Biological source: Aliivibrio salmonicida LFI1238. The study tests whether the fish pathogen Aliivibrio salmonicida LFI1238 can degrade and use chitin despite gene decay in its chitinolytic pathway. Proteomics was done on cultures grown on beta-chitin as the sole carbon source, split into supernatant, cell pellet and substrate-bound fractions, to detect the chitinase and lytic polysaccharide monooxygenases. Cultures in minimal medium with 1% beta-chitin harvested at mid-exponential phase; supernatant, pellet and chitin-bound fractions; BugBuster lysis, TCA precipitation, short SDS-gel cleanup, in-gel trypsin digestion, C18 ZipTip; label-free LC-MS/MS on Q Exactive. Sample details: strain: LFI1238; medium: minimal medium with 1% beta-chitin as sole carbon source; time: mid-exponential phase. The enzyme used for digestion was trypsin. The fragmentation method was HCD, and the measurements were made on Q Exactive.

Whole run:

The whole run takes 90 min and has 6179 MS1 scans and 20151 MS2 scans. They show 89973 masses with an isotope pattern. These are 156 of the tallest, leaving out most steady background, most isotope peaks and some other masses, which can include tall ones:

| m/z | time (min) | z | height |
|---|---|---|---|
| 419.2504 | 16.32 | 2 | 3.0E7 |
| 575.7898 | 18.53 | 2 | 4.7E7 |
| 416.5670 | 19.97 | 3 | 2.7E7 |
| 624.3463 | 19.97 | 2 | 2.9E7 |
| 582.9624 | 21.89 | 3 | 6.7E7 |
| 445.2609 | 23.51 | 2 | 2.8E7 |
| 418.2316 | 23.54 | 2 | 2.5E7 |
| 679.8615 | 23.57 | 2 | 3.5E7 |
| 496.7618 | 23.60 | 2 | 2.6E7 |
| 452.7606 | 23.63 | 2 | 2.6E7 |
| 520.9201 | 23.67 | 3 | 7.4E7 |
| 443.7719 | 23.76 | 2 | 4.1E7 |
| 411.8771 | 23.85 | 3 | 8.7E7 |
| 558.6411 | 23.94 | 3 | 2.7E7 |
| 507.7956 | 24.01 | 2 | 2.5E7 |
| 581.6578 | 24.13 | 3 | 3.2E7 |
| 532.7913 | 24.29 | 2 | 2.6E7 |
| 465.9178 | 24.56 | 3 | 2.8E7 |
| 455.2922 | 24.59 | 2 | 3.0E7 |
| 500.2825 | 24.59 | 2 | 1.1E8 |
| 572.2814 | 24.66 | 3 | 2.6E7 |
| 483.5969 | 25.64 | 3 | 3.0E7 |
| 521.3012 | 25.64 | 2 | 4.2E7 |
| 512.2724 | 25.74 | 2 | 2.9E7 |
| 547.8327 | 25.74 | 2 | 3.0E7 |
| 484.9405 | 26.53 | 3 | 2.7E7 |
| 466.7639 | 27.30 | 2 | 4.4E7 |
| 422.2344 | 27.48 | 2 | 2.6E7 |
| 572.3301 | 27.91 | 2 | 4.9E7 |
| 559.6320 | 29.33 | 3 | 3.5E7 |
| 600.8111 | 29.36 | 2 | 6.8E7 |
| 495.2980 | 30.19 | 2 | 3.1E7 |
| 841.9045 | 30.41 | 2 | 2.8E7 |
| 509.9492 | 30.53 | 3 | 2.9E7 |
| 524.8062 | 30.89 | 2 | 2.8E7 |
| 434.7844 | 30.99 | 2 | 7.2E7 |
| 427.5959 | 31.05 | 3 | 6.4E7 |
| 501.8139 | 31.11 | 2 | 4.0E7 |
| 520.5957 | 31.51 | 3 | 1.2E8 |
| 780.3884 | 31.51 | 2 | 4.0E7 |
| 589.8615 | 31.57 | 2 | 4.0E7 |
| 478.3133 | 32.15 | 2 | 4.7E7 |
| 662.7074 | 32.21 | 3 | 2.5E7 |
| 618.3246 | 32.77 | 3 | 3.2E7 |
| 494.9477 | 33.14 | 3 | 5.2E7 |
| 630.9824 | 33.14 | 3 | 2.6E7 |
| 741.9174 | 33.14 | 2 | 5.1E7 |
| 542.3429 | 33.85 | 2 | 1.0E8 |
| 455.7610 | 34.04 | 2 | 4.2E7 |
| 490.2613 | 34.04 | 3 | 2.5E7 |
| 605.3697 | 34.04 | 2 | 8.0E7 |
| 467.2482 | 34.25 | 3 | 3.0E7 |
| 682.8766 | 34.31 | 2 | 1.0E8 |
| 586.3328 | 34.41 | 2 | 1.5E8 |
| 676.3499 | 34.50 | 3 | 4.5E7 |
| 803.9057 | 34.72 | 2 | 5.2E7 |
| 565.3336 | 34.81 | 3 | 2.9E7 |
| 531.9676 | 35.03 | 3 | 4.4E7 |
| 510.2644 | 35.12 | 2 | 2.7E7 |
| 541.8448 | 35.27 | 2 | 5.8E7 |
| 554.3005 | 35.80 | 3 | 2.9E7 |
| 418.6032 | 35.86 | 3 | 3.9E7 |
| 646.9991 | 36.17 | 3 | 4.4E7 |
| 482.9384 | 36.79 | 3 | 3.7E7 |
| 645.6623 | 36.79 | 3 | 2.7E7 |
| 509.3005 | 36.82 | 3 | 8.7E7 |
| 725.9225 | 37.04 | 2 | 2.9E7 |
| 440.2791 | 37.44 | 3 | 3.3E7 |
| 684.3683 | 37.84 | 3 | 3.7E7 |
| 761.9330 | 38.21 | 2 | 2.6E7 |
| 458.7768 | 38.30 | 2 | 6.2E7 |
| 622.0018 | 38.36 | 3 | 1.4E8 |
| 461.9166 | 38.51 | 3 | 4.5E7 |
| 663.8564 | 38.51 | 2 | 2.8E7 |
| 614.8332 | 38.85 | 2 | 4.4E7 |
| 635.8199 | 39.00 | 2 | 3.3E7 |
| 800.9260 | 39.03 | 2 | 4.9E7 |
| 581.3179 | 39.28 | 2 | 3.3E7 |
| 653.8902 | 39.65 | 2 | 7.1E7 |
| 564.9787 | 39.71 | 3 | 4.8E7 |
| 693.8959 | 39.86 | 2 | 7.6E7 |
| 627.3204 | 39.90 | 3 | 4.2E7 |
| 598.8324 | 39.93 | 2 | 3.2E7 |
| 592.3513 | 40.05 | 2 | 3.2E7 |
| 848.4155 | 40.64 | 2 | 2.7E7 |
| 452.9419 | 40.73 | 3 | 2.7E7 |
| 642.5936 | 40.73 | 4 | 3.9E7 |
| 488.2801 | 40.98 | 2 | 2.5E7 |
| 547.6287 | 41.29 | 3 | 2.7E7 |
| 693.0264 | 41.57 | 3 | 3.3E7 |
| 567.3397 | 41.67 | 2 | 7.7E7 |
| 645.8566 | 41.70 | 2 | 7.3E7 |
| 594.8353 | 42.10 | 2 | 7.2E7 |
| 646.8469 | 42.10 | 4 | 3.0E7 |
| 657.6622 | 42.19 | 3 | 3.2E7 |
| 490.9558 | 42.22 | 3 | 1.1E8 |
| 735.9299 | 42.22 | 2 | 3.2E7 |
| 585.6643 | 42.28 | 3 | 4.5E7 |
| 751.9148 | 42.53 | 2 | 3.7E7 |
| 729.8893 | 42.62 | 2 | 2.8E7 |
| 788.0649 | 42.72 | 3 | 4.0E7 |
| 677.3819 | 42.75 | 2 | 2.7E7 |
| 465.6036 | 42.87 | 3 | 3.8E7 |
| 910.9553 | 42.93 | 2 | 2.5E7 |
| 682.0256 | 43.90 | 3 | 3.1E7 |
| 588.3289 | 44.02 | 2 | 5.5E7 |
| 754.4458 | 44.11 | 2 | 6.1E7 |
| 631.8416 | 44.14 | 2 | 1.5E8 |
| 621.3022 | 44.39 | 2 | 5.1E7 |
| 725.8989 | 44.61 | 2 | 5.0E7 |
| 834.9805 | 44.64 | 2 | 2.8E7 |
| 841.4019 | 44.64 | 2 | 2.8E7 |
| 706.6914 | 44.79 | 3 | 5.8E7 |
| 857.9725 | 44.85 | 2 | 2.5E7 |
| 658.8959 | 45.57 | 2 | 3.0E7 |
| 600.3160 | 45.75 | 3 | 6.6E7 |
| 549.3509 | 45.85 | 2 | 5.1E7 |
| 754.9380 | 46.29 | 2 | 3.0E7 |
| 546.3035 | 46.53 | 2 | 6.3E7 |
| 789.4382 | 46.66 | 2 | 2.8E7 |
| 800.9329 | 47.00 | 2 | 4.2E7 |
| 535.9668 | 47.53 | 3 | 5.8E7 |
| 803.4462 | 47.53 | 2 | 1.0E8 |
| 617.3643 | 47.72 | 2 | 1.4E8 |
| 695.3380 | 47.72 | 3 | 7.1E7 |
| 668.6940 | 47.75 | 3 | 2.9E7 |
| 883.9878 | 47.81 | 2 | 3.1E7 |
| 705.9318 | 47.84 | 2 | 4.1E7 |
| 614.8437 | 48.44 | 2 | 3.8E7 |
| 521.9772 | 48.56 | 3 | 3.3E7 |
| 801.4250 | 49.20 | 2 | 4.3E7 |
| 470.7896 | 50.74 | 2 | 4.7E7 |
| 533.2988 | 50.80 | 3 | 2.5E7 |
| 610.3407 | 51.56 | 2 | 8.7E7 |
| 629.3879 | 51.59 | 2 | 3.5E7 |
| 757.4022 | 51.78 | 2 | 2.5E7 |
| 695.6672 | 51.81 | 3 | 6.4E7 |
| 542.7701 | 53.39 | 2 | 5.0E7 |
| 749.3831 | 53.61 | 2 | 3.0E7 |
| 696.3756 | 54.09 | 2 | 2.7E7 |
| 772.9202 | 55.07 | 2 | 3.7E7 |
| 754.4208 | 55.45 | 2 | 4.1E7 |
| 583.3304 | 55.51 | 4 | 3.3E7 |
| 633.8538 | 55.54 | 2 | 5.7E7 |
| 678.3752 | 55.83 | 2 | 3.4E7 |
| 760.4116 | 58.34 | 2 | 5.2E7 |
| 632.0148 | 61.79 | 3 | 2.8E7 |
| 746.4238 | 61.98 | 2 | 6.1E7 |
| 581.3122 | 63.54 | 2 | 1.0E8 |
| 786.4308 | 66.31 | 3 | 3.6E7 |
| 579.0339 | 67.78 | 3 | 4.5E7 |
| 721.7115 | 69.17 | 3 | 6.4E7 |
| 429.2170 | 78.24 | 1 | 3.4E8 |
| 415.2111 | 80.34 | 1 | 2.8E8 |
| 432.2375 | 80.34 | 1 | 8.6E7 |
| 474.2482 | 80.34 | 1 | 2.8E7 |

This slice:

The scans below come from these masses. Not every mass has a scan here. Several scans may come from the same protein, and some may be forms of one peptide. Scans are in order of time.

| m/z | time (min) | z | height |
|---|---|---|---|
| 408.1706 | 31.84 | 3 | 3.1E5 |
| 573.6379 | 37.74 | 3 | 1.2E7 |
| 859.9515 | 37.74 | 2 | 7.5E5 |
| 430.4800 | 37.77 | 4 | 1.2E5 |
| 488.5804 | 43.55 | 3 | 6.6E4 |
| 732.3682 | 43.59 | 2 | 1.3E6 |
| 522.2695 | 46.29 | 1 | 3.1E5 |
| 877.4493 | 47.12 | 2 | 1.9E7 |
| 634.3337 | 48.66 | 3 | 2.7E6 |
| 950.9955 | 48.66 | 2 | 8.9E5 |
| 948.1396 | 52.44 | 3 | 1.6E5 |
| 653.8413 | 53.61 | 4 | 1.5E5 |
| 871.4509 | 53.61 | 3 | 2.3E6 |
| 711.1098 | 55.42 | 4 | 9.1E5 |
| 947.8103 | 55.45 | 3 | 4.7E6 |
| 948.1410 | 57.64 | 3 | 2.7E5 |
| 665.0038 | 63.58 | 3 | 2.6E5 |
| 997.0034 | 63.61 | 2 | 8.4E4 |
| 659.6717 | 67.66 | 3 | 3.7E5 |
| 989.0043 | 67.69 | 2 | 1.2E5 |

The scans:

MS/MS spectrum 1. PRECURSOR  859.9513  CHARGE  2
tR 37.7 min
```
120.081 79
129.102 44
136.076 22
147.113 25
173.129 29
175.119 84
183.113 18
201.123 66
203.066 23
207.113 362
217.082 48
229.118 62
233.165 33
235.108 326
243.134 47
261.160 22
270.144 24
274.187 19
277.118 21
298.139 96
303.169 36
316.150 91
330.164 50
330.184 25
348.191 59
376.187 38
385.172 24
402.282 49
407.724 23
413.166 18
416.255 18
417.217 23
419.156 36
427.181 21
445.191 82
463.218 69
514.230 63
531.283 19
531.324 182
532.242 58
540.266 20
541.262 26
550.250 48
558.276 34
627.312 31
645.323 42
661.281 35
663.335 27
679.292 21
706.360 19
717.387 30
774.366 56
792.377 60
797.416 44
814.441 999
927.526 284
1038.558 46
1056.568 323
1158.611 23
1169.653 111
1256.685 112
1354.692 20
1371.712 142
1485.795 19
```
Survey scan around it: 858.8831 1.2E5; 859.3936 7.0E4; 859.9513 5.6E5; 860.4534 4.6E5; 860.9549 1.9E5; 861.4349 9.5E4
Call: SFIDSLEIPADEKVR (prob. 0.99)
From: Adenylosuccinate lyase (purB, B6EIL0)
Assignments:
| m/z | ion |
|---|---|
| 814.441 | y7 |
| 207.113 | a2 |
| 235.108 | b2 |
| 1056.568 | y9 |
| 927.526 | y8 |
| 531.324 | y4 |
| 1371.712 | y12 |
| 1256.685 | y11 |
| 1169.653 | y10 |
| 298.139 | internal IDS-H2O |
| 316.150 | internal IDS |
| 175.119 | y1 |
| 445.191 | internal DSLE |
| 120.081 | Imm-F |
| 463.218 | b4 |
| 201.123 | internal SL |
| 229.118 | internal ID |
| 792.377 | b7 |
| 348.191 | b3 |
| 532.242 | b5-H2O |
| 774.366 | b7-H2O |
| 330.164 | internal SLE |
| 402.282 | y3 |
| 550.250 | b5 |
| 243.134 | internal LE |
| 1038.558 | y9-H2O |
| 797.416 | y7-NH3 |
| 645.323 | b6-H2O |
| 376.187 | internal FID |
| 233.165 | internal FI-CO |
| 717.387 | y6 |
| 173.129 | internal SL-CO |
| 663.335 | b6 |
| 541.262 | internal PADEK |
| 330.184 | b3-H2O |
| 407.724 | y7^2+ |
| 203.066 | internal DS |
| 261.160 | internal FI |
| 1354.692 | y12-NH3 |
| 274.187 | y2 |
| 183.113 | internal SL-H2O |
| 413.166 | internal PADE |

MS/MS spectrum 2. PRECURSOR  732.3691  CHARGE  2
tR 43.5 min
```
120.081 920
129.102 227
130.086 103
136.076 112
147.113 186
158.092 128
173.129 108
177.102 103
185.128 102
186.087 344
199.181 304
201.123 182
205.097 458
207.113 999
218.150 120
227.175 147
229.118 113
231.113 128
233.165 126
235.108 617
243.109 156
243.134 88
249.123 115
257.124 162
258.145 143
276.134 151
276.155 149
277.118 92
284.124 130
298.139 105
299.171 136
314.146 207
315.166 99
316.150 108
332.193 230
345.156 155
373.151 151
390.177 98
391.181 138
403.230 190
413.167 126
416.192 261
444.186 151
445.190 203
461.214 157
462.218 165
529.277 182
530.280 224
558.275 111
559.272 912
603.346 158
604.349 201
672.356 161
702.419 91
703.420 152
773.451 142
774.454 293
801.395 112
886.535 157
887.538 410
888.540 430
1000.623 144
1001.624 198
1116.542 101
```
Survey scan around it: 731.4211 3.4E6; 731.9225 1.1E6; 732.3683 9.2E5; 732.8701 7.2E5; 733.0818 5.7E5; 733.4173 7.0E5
Against scan 1, the neutral mass is about 255.16 Da lighter. Recurring here: scan 1's b2. Moved by the same mass: scan 1's y3 to 147.113 (y1 here), y4 to 276.155 (y2 here), y6 to 462.218 (y4 here), y7 to 559.272 (y5 here), y8 to 672.356 (y6 here).
Call: SFIDSLEIPADEK (prob. 0.99)
From: Adenylosuccinate lyase (purB, B6EIL0)
Assignments:
| m/z | ion |
|---|---|
| 207.113 | a2 |
| 120.081 | Imm-F |
| 559.272 | y5 |
| 235.108 | b2 |
| 129.102 | y1-H2O |
| 445.190 | y4-NH3 |
| 147.113 | y1 |
| 462.218 | y4 |
| 672.356 | y6 |
| 276.155 | y2 |
| 258.145 | y2-H2O |
| 391.181 | y3 |
| 284.124 | internal PAD |
| 413.167 | internal PADE |
| 801.395 | y7 |
| 316.150 | internal IDS |
| 298.139 | internal IDS-H2O |
| 130.086 | y1-NH3 |
| 1116.542 | y10 |

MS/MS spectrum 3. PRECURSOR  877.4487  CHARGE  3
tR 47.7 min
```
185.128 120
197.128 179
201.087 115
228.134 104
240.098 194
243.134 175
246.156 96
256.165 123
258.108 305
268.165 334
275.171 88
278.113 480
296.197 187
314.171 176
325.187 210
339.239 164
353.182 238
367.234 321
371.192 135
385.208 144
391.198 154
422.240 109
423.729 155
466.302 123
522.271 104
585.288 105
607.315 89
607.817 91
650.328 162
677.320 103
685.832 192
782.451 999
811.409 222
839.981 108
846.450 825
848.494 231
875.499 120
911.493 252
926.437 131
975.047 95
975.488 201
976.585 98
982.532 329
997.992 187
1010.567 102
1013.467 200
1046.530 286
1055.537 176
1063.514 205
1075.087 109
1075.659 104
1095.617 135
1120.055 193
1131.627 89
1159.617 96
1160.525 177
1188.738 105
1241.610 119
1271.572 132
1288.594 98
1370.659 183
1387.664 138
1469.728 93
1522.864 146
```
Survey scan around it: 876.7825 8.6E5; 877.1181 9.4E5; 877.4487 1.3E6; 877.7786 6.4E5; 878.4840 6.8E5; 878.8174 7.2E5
Call: AALEAELDKNWEVLAEPVQTVM[Oxidation]R picked at isotope +2 (prob. 0.99)
From: Adenylosuccinate lyase (purB, B6EIL0)
Assignments:
| m/z | ion |
|---|---|
| 782.451 | y7-CH4SO |
| 846.450 | y7 |
| 982.532 | y9-CH4SO |
| 1046.530 | y9 |
| 911.493 | y8-CH4SO |
| 325.187 | internal PVQ |
| 975.488 | y8 |
| 685.832 | b12^2+ |
| 1370.659 | b12 |
| 1055.537 | b10 |
| 314.171 | internal ALE |
| 650.328 | y5 |
| 423.729 | y7^2+ |
| 385.208 | b4 |
| 1095.617 | y10-CH4SO |
| 256.165 | b3 |
| 1241.610 | b11 |
| 585.288 | b6 |
| 522.271 | y4 |
| 677.320 | b12-NH3^2+ |
| 1159.617 | y10 |
| 1469.728 | b13 |

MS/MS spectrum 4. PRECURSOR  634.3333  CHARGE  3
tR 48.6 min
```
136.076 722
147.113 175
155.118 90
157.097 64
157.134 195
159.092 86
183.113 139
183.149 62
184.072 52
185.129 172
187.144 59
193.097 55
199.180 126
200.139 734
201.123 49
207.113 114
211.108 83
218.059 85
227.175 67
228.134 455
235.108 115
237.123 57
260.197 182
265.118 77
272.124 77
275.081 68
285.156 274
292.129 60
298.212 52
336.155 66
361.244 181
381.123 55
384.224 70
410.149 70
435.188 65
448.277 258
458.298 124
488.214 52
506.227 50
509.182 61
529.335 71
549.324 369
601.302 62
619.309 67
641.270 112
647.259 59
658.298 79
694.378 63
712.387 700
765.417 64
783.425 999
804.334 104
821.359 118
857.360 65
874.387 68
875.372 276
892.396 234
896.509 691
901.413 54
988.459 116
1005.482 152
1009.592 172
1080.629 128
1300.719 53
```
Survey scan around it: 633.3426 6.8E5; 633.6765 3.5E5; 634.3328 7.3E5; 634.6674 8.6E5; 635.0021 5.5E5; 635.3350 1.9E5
Call: NLGVGC[Carbamidomethyl]GYAIIAYTSTLK (prob. 0.99)
From: Adenylosuccinate lyase (purB, B6EIL0)
Assignments:
| m/z | ion |
|---|---|
| 783.425 | y7 |
| 200.139 | a2 |
| 136.076 | Imm-Y |
| 712.387 | y6 |
| 896.509 | y8 |
| 228.134 | b2 |
| 549.324 | y5 |
| 875.372 | b9-NH3 |
| 285.156 | b3 |
| 448.277 | y4 |
| 892.396 | b9 |
| 157.134 | internal AI-CO |
| 260.197 | y2 |
| 361.244 | y3 |
| 147.113 | y1 |
| 1009.592 | y9 |
| 185.129 | internal AI |
| 1005.482 | b10 |
| 1080.629 | y10 |
| 199.180 | internal II-CO |
| 821.359 | b8 |
| 988.459 | b10-NH3 |
| 235.108 | internal YA |
| 207.113 | internal YA-CO |
| 641.270 | b7-NH3 |
| 804.334 | b8-NH3 |
| 218.059 | internal GC[Carbamidomethyl] |
| 211.108 | b2-NH3 |
| 658.298 | b7 |
| 265.118 | internal YT |
| 384.224 | b4 |
| 874.387 | b9-H2O |
| 275.081 | internal GC[Carbamidomethyl]G |
| 227.175 | internal II |
| 336.155 | internal AYT |
| 765.417 | y7-H2O |
| 157.097 | internal GV |
| 694.378 | y6-H2O |
| 292.129 | internal GYA |
| 237.123 | internal YT-CO |
| 381.123 | internal C[Carbamidomethyl]GY |
| 1300.719 | y12 |
| 298.212 | internal AII |

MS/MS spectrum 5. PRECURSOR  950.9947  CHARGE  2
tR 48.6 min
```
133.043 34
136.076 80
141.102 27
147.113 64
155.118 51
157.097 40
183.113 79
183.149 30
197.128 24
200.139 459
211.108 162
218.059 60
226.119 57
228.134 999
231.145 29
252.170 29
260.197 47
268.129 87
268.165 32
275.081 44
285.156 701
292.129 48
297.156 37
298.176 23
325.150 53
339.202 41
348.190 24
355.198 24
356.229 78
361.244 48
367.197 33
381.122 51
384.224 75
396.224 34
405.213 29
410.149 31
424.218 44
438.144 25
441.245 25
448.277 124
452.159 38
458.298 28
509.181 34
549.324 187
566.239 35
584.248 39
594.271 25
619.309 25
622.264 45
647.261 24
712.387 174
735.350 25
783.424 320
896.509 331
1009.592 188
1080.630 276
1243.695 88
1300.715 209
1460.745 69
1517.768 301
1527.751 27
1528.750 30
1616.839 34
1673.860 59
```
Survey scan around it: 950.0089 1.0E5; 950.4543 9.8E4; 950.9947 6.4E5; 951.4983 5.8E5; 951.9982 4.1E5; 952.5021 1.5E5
The same neutral mass as scan 4, at another charge and at about the same time. Recurring here: scan 4's y4, y5, y6, y7, y8, y9, y10 and y12.
Call: NLGVGC[Carbamidomethyl]GYAIIAYTSTLK (prob. 0.99)
From: Adenylosuccinate lyase (purB, B6EIL0)
Assignments:
| m/z | ion |
|---|---|
| 228.134 | b2 |
| 285.156 | b3 |
| 200.139 | a2 |
| 896.509 | y8 |
| 783.424 | y7 |
| 1517.768 | y14 |
| 1080.630 | y10 |
| 1300.715 | y12 |
| 1009.592 | y9 |
| 549.324 | y5 |
| 712.387 | y6 |
| 211.108 | b2-NH3 |
| 448.277 | y4 |
| 1243.695 | y11 |
| 268.129 | b3-NH3 |
| 136.076 | Imm-Y |
| 356.229 | a4 |
| 384.224 | b4 |
| 1460.745 | y13 |
| 147.113 | y1 |
| 218.059 | internal GC[Carbamidomethyl] |
| 1673.860 | y16 |
| 381.122 | internal C[Carbamidomethyl]GY |
| 361.244 | y3 |
| 292.129 | internal GYA |
| 260.197 | y2 |
| 275.081 | internal GC[Carbamidomethyl]G |
| 424.218 | b5-NH3 |
| 157.097 | internal GV |
| 584.248 | b6-NH3 |
| 452.159 | internal C[Carbamidomethyl]GYA |
| 1616.839 | y15 |
| 133.043 | Imm-C(cam) |
| 367.197 | b4-NH3 |
| 405.213 | internal GYAI |
| 441.245 | b5 |
| 438.144 | internal GC[Carbamidomethyl]GY |
| 348.190 | internal YAI |

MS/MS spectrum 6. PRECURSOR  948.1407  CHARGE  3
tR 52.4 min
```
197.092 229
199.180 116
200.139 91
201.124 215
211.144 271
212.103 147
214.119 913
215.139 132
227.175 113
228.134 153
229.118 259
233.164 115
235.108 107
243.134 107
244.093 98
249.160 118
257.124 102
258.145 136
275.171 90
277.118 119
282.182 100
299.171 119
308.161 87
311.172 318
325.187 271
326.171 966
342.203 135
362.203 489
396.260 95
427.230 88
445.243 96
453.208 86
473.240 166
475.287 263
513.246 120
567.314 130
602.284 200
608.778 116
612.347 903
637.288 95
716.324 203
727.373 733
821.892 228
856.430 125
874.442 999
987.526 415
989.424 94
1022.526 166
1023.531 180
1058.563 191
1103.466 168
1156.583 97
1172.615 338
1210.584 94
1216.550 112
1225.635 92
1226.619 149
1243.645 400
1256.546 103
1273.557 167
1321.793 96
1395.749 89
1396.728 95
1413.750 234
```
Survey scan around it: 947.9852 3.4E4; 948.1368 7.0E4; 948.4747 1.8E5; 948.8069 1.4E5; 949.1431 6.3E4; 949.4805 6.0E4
Call: VNPIDFENSEGNLGLANAIFN[Deamidated]HLSQK (prob. 0.99)
From: Adenylosuccinate lyase (purB, B6EIL0)
Assignments:
| m/z | ion |
|---|---|
| 874.442 | y7 |
| 326.171 | internal PID |
| 214.119 | b2 |
| 612.347 | y5 |
| 727.373 | y6 |
| 362.203 | y3 |
| 987.526 | y8 |
| 1243.645 | y11 |
| 1172.615 | y10 |
| 311.172 | b3 |
| 211.144 | internal PI |
| 325.187 | internal NPI |
| 475.287 | y4 |
| 229.118 | internal ID |
| 1413.750 | y13 |
| 197.092 | b2-NH3 |
| 201.124 | internal LS |
| 716.324 | internal PIDFEN |
| 602.284 | internal PIDFE |
| 1058.563 | y9 |
| 473.240 | internal PIDF |
| 228.134 | internal NL |
| 1226.619 | y11-NH3 |
| 212.103 | internal NP |
| 258.145 | y2-NH3 |
| 856.430 | y7-H2O |
| 513.246 | internal IFN[Deamidated]H |
| 299.171 | internal LAN |
| 277.118 | internal FE |
| 257.124 | internal ANA |
| 244.093 | internal EN |
| 1396.728 | y13-NH3 |
| 1225.635 | y11-H2O |
| 200.139 | internal NL-CO |
| 275.171 | y2 |
| 1395.749 | y13-H2O |
| 453.208 | internal N[Deamidated]HLS |

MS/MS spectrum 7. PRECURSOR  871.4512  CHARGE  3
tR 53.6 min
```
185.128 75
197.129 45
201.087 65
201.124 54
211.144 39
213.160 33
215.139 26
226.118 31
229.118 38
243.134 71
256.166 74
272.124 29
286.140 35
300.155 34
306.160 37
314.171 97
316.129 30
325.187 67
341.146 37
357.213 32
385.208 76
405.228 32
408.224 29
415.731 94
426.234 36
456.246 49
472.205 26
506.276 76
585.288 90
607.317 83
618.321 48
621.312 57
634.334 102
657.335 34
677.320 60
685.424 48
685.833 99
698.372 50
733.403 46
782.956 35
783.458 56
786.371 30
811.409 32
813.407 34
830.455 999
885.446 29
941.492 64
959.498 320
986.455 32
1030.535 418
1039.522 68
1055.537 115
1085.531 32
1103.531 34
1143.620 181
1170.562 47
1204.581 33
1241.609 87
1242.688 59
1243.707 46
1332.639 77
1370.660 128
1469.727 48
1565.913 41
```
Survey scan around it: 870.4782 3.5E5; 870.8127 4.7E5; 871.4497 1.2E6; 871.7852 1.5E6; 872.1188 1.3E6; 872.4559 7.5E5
Call: AALEAELDKNWEVLAEPVQTVMR (prob. 0.99)
From: Adenylosuccinate lyase (purB, B6EIL0)
Assignments:
| m/z | ion |
|---|---|
| 830.455 | y7 |
| 1030.535 | y9 |
| 959.498 | y8 |
| 1143.620 | y10 |
| 1370.660 | b12 |
| 1055.537 | b10 |
| 634.334 | y5 |
| 685.833 | b12^2+ |
| 314.171 | internal ALE |
| 415.731 | y7^2+ |
| 585.288 | b6 |
| 1241.609 | b11 |
| 506.276 | y4 |
| 385.208 | b4 |
| 185.128 | internal AL |
| 256.166 | b3 |
| 243.134 | internal LE |
| 325.187 | internal PVQ |
| 201.087 | internal EA |
| 941.492 | b9 |
| 677.320 | b12-NH3^2+ |
| 1242.688 | y11 |
| 621.312 | b11^2+ |
| 201.124 | internal TV |
| 698.372 | b7 |
| 456.246 | b5 |
| 1469.727 | b13 |
| 733.403 | y6 |
| 197.129 | internal PV |
| 229.118 | internal LD |
| 306.160 | y2 |
| 426.234 | internal PVQT |
| 813.407 | b8 |
| 213.160 | internal VL |
| 357.213 | a4 |
| 405.228 | y3 |
| 316.129 | internal WE |
| 215.139 | internal LE-CO |

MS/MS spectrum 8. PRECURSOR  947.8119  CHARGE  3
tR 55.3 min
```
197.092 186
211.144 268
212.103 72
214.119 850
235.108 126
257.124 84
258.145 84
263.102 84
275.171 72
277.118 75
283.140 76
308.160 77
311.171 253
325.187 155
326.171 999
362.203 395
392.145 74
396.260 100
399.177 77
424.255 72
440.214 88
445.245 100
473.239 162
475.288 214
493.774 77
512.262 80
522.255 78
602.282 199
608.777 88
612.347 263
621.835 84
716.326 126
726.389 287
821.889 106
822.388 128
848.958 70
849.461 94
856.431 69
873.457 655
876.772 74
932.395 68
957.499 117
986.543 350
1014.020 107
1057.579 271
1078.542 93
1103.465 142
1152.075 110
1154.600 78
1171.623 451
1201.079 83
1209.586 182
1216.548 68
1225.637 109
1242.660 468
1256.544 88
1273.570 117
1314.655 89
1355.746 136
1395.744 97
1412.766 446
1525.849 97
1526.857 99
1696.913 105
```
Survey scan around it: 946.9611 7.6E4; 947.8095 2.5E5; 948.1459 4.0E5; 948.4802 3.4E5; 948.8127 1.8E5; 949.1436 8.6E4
Against scan 6, this peptide measures about 0.99 Da lighter. Shared peaks include scan 6's b2, b3, y2, y3, y4 and y5. Moved by the same mass: scan 6's y6 to 726.389, y7 to 873.457, y8 to 986.543, y9 to 1057.579, y10 to 1171.623.
Call: VNPIDFENSEGNLGLANAIFNHLSQK (prob. 0.99)
From: Adenylosuccinate lyase (purB, B6EIL0)
Assignments:
| m/z | ion |
|---|---|
| 326.171 | internal PID |
| 214.119 | b2 |
| 873.457 | y7 |
| 1242.660 | y11 |
| 1171.623 | y10 |
| 1412.766 | y13 |
| 362.203 | y3 |
| 986.543 | y8 |
| 726.389 | y6 |
| 1057.579 | y9 |
| 211.144 | internal PI |
| 612.347 | y5 |
| 311.171 | b3 |
| 475.288 | y4 |
| 602.282 | internal PIDFE |
| 197.092 | b2-NH3 |
| 1209.586 | y22^2+ |
| 473.239 | internal PIDF |
| 325.187 | internal NPI |
| 1355.746 | y12 |
| 716.326 | internal PIDFEN |
| 235.108 | internal DF-CO |
| 1152.075 | y21^2+ |
| 1225.637 | y11-NH3 |
| 1014.020 | y19^2+ |
| 1696.913 | y16 |
| 396.260 | a4 |
| 1526.857 | y14 13C |
| 1395.744 | y13-NH3 |
| 1525.849 | y14 |
| 849.461 | y16^2+ 13C |
| 1078.542 | y20^2+ |
| 1314.655 | y24^2+ |
| 440.214 | internal NPID |
| 621.835 | y11^2+ |
| 263.102 | internal DF |
| 258.145 | y2-NH3 |
| 257.124 | internal ANA |
| 1201.079 | y22-NH3^2+ |
| 512.262 | internal IFNH |
| 1154.600 | y10-NH3 |
| 522.255 | b5-NH3 |
| 493.774 | y8^2+ |
| 399.177 | internal FNH |
| 277.118 | internal FE |
| 876.772 | y24^3+ |
| 392.145 | internal DFE |
| 212.103 | internal NP |
| 275.171 | y2 |
| 424.255 | b4 |
| 848.958 | y16^2+ |
| 856.431 | y7-NH3 |

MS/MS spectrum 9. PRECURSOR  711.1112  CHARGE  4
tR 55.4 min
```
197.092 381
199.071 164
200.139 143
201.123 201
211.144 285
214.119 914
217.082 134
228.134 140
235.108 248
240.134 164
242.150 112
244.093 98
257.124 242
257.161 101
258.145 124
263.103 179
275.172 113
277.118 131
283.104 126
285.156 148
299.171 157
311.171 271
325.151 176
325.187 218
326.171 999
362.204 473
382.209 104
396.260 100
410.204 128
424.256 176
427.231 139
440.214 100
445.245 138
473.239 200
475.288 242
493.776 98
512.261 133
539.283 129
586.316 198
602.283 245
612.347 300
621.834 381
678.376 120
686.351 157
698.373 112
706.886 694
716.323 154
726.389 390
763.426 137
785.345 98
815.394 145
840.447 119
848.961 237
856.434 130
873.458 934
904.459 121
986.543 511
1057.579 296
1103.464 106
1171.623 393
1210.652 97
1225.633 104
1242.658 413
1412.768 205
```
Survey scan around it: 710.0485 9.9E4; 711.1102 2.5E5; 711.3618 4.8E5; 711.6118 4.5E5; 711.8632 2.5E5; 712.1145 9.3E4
The same neutral mass as scan 8, at another charge and at about the same time. Shared peaks include that scan's y8, y8^2+, y9, y10, y11, y11^2+, y13 and y16^2+.
Call: VNPIDFENSEGNLGLANAIFNHLSQK (prob. 0.99)
From: Adenylosuccinate lyase (purB, B6EIL0)
Assignments:
| m/z | ion |
|---|---|
| 326.171 | internal PID |
| 873.458 | y7 |
| 214.119 | b2 |
| 706.886 | y13^2+ |
| 986.543 | y8 |
| 362.204 | y3 |
| 1242.658 | y11 |
| 1171.623 | y10 |
| 726.389 | y6 |
| 197.092 | b2-NH3 |
| 621.834 | y11^2+ |
| 612.347 | y5 |
| 1057.579 | y9 |
| 211.144 | internal PI |
| 311.171 | b3 |
| 235.108 | internal DF-CO |
| 602.283 | internal PIDFE |
| 257.124 | internal ANA |
| 475.288 | y4 |
| 848.961 | y16^2+ |
| 325.187 | internal NPI |
| 1412.768 | y13 |
| 201.123 | internal LS |
| 473.239 | internal PIDF |
| 586.316 | y10^2+ |
| 263.103 | internal DF |
| 424.256 | b4 |
| 199.071 | internal SE-H2O |
| 686.351 | b6 |
| 299.171 | internal LAN |
| 716.323 | internal PIDFEN |
| 285.156 | internal GNL |
| 815.394 | b7 |
| 200.139 | internal NL-CO |
| 228.134 | internal NL |
| 763.426 | y14^2+ |
| 217.082 | internal SE |
| 512.261 | internal IFNH |
| 277.118 | internal FE |
| 856.434 | y7-NH3 |
| 539.283 | b5 |
| 258.145 | y2-NH3 |
| 678.376 | y12^2+ |
| 840.447 | y16-NH3^2+ |
| 275.172 | y2 |
| 242.150 | internal GLA |
| 698.373 | y13-NH3^2+ |
| 1225.633 | y11-NH3 |
| 257.161 | y2-H2O |
| 440.214 | internal NPID |
| 396.260 | a4 |
| 493.776 | y8^2+ |
| 244.093 | internal EN |

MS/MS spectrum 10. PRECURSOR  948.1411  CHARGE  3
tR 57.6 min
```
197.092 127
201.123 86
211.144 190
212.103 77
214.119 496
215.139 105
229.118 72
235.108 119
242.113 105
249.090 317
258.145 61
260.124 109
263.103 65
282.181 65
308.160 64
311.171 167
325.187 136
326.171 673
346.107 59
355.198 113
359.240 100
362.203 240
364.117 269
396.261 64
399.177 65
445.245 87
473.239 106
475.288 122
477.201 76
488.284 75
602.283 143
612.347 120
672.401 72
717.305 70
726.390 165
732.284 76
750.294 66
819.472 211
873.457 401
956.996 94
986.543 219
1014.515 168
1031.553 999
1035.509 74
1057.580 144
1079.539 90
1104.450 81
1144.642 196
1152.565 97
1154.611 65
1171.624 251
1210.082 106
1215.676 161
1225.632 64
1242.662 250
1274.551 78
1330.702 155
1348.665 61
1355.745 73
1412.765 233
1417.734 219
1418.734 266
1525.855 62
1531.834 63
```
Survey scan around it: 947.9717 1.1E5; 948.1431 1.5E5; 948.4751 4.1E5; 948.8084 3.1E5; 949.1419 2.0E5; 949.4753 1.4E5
Same precursor as scan 6, but 5 min later. A modification may sit on another residue here, which would move the fragments between the two sites. The peaks in common include scan 6's b2, b3, y3, y4 and y5.
Call: VNPIDFEN[Deamidated]SEGNLGLANAIFNHLSQK (prob. 0.90); else VNPIDFENSEGN[Deamidated]LGLANAIFNHLSQK (prob. 0.05)
These differ only in where the modification sits.
From: Adenylosuccinate lyase (purB, B6EIL0)
Assignments (best match):
| m/z | ion |
|---|---|
| 326.171 | internal PID |
| 214.119 | b2 |
| 873.457 | y7 |
| 1171.624 | y10 |
| 1242.662 | y11 |
| 362.203 | y3 |
| 1412.765 | y13 |
| 986.543 | y8 |
| 1014.515 | y19^2+ |
| 311.171 | b3 |
| 726.390 | y6 |
| 1057.580 | y9 |
| 602.283 | internal PIDFE |
| 325.187 | internal NPI |
| 197.092 | b2-NH3 |
| 475.288 | y4 |
| 612.347 | y5 |
| 473.239 | internal PIDF |
| 1210.082 | y22^2+ |
| 1152.565 | y21^2+ |
| 956.996 | y18^2+ |
| 1355.745 | y12 |
| 717.305 | internal PIDFEN[Deamidated] |
| 399.177 | internal FNH |
| 1225.632 | y11-NH3 |
| 1525.855 | y14 |
| 258.145 | y2-NH3 |
| 1348.665 | b25^2+ |

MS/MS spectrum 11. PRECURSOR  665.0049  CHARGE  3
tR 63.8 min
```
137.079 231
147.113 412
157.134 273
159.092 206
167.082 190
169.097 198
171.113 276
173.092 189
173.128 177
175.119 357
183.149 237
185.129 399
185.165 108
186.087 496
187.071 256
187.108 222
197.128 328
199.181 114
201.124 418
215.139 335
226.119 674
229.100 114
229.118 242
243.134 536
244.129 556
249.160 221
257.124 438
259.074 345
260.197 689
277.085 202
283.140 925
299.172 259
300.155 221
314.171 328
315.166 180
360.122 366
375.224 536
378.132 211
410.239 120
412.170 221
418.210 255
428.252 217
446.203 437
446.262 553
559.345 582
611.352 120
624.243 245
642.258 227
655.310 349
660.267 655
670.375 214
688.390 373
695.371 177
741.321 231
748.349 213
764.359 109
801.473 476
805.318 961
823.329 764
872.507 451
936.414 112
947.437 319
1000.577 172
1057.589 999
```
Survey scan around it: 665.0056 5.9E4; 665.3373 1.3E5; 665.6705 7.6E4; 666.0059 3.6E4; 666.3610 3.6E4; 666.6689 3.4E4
Call: EM[Oxidation]TPANYIGQAIELADKL (prob. 0.99)
From: Adenylosuccinate lyase (purB, B6EIL0)
Assignments:
| m/z | ion |
|---|---|
| 1057.589 | y10 |
| 805.318 | b7-H2O |
| 283.140 | internal PAN |
| 823.329 | b7 |
| 260.197 | y2 |
| 660.267 | b6 |
| 559.345 | y5 |
| 244.129 | internal DK |
| 446.262 | y4 |
| 243.134 | internal IE |
| 375.224 | y3 |
| 186.087 | internal AN |
| 801.473 | y7 |
| 872.507 | y8 |
| 257.124 | internal GQA |
| 446.203 | internal PANY |
| 185.129 | internal AI |
| 688.390 | y6 |
| 360.122 | b3-H2O |
| 259.074 | b2-H2O |
| 215.139 | internal IE-CO |
| 314.171 | internal AIE |
| 171.113 | internal IG |
| 157.134 | internal AI-CO |
| 299.172 | internal IGQ |
| 187.071 | internal AD |
| 642.258 | b6-H2O |
| 300.155 | internal LAD |
| 428.252 | y4-H2O |
| 670.375 | y6-H2O |
| 378.132 | b3 |
| 277.085 | b2 |
| 169.097 | internal PA |
| 315.166 | internal ADK |
| 1000.577 | y9 |
| 936.414 | b8 |

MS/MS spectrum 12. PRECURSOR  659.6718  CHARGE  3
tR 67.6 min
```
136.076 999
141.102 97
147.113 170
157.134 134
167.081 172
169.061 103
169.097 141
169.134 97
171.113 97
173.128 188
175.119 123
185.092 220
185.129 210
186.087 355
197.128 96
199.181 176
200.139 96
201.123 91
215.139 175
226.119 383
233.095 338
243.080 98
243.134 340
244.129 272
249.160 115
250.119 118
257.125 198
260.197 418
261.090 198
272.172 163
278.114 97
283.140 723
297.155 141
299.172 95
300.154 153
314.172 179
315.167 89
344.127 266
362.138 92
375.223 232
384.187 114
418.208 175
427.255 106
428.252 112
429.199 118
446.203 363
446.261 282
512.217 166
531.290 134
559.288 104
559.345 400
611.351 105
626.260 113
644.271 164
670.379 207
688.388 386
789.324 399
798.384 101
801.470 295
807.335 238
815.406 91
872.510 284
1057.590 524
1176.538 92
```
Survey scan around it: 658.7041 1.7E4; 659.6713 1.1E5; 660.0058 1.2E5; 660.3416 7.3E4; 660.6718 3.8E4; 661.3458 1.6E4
Relative to scan 11, the neutral mass is about 16.00 Da lighter. Recurring here: scan 11's y2, y3, y4, y5, y6, y7, y8 and y10. Shifted by that mass: scan 11's b2 to 261.090, b3 to 362.138, b6 to 644.271, b7 to 807.335.
Call: EMTPANYIGQAIELADKL (prob. 0.99)
From: Adenylosuccinate lyase (purB, B6EIL0)
Assignments:
| m/z | ion |
|---|---|
| 136.076 | Imm-Y |
| 283.140 | internal PAN |
| 1057.590 | y10 |
| 260.197 | y2 |
| 559.345 | y5 |
| 789.324 | b7-H2O |
| 688.388 | y6 |
| 446.203 | internal PANY |
| 186.087 | internal AN |
| 243.134 | internal IE |
| 233.095 | a2 |
| 801.470 | y7 |
| 872.510 | y8 |
| 446.261 | y4 |
| 244.129 | internal DK |
| 344.127 | b3-H2O |
| 807.335 | b7 |
| 375.223 | y3 |
| 185.129 | internal AI |
| 670.379 | y6-H2O |
| 257.125 | internal GQA |
| 261.090 | b2 |
| 314.172 | internal AIE |
| 215.139 | internal IE-CO |
| 512.217 | b5-H2O |
| 644.271 | b6 |
| 300.154 | internal LAD |
| 169.097 | internal PA |
| 157.134 | internal AI-CO |
| 429.199 | internal ELAD |
| 250.119 | internal NY-CO |
| 384.187 | internal TPAN |
| 626.260 | b6-H2O |
| 428.252 | y4-H2O |
| 427.255 | internal AIEL |
| 559.288 | internal PANYI |
| 243.080 | b2-H2O |
| 171.113 | internal IG |
| 141.102 | internal PA-CO |
| 278.114 | internal NY |
| 299.172 | internal IGQ |
| 362.138 | b3 |
| 1176.538 | b11 |
| 315.167 | internal ADK |

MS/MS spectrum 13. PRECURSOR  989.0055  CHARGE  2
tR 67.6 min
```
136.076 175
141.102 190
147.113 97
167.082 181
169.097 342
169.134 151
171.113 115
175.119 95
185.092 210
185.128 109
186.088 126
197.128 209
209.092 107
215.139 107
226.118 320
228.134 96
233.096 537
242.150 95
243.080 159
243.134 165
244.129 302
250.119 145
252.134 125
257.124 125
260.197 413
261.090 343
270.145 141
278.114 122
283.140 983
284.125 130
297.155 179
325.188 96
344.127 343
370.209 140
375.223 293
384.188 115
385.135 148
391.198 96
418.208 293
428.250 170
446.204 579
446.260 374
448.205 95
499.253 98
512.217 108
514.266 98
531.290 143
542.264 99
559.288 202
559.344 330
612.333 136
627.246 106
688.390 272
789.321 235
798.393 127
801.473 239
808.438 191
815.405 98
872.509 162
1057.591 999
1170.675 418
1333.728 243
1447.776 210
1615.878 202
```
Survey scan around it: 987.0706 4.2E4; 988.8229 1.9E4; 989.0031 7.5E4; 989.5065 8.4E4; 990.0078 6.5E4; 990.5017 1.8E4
Same neutral mass as scan 12, in a different charge state and at about the same time. Shared peaks include scan 12's y2, y3, y4, y5, y6, y7, y8 and y10.
Call: EMTPANYIGQAIELADKL (prob. 0.99)
From: Adenylosuccinate lyase (purB, B6EIL0)
Assignments:
| m/z | ion |
|---|---|
| 1057.591 | y10 |
| 283.140 | internal PAN |
| 446.204 | internal PANY |
| 233.096 | a2 |
| 1170.675 | y11 |
| 260.197 | y2 |
| 446.260 | y4 |
| 261.090 | b2 |
| 344.127 | b3-H2O |
| 169.097 | internal PA |
| 559.344 | y5 |
| 244.129 | internal DK |
| 375.223 | y3 |
| 688.390 | y6 |
| 1333.728 | y12 |
| 801.473 | y7 |
| 789.321 | b7-H2O |
| 1447.776 | y13 |
| 1615.878 | y15 |
| 559.288 | internal PANYI |
| 808.438 | y15^2+ |
| 141.102 | internal PA-CO |
| 136.076 | Imm-Y |
| 428.250 | y4-H2O |
| 243.134 | internal IE |
| 872.509 | y8 |
| 243.080 | b2-H2O |
| 250.119 | internal NY-CO |
| 270.145 | internal TPA |
| 370.209 | internal IGQA |
| 186.088 | internal AN |
| 257.124 | internal GQA |
| 252.134 | internal TPA-H2O |
| 278.114 | internal NY |
| 384.188 | internal TPAN |
| 171.113 | internal IG |
| 185.128 | internal AI |
| 512.217 | b5-H2O |
| 215.139 | internal IE-CO |
| 627.246 | b6-NH3 |
| 391.198 | internal NYI |

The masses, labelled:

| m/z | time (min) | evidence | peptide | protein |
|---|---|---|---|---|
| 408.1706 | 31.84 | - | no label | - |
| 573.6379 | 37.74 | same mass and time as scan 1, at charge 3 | SFIDSLEIPADEKVR | purB |
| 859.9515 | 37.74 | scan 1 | SFIDSLEIPADEKVR | purB |
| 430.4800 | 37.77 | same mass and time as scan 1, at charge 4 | SFIDSLEIPADEKVR | purB |
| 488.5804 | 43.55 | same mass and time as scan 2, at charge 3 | SFIDSLEIPADEK | purB |
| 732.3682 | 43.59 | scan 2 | SFIDSLEIPADEK | purB |
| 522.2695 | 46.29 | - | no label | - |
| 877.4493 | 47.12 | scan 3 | AALEAELDKNWEVLAEPVQTVM[Oxidation]R picked at isotope +2 | purB |
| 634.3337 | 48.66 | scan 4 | NLGVGC[Carbamidomethyl]GYAIIAYTSTLK | purB |
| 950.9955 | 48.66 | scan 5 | NLGVGC[Carbamidomethyl]GYAIIAYTSTLK | purB |
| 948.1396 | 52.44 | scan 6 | VNPIDFENSEGNLGLANAIFN[Deamidated]HLSQK | purB |
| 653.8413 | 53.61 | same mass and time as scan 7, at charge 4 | AALEAELDKNWEVLAEPVQTVMR | purB |
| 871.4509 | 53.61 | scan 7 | AALEAELDKNWEVLAEPVQTVMR | purB |
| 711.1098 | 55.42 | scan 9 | VNPIDFENSEGNLGLANAIFNHLSQK | purB |
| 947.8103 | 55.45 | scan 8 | VNPIDFENSEGNLGLANAIFNHLSQK | purB |
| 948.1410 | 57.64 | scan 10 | VNPIDFEN[Deamidated]SEGNLGLANAIFNHLSQK (site uncertain) | purB |
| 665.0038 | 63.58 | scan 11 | EM[Oxidation]TPANYIGQAIELADKL | purB |
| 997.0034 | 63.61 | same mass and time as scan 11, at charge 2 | EM[Oxidation]TPANYIGQAIELADKL | purB |
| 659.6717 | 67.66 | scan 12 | EMTPANYIGQAIELADKL | purB |
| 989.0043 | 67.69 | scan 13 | EMTPANYIGQAIELADKL | purB |

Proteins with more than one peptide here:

- Scans 1, 2, 3, 4, 5, 6, 7, 8, 9, 10, 11, 12 and 13: 6 peptides of Adenylosuccinate lyase (purB, B6EIL0). These scans cover residues 303-328, 346-363, 373-395, 422-436 and 439-456 of its 456 residues.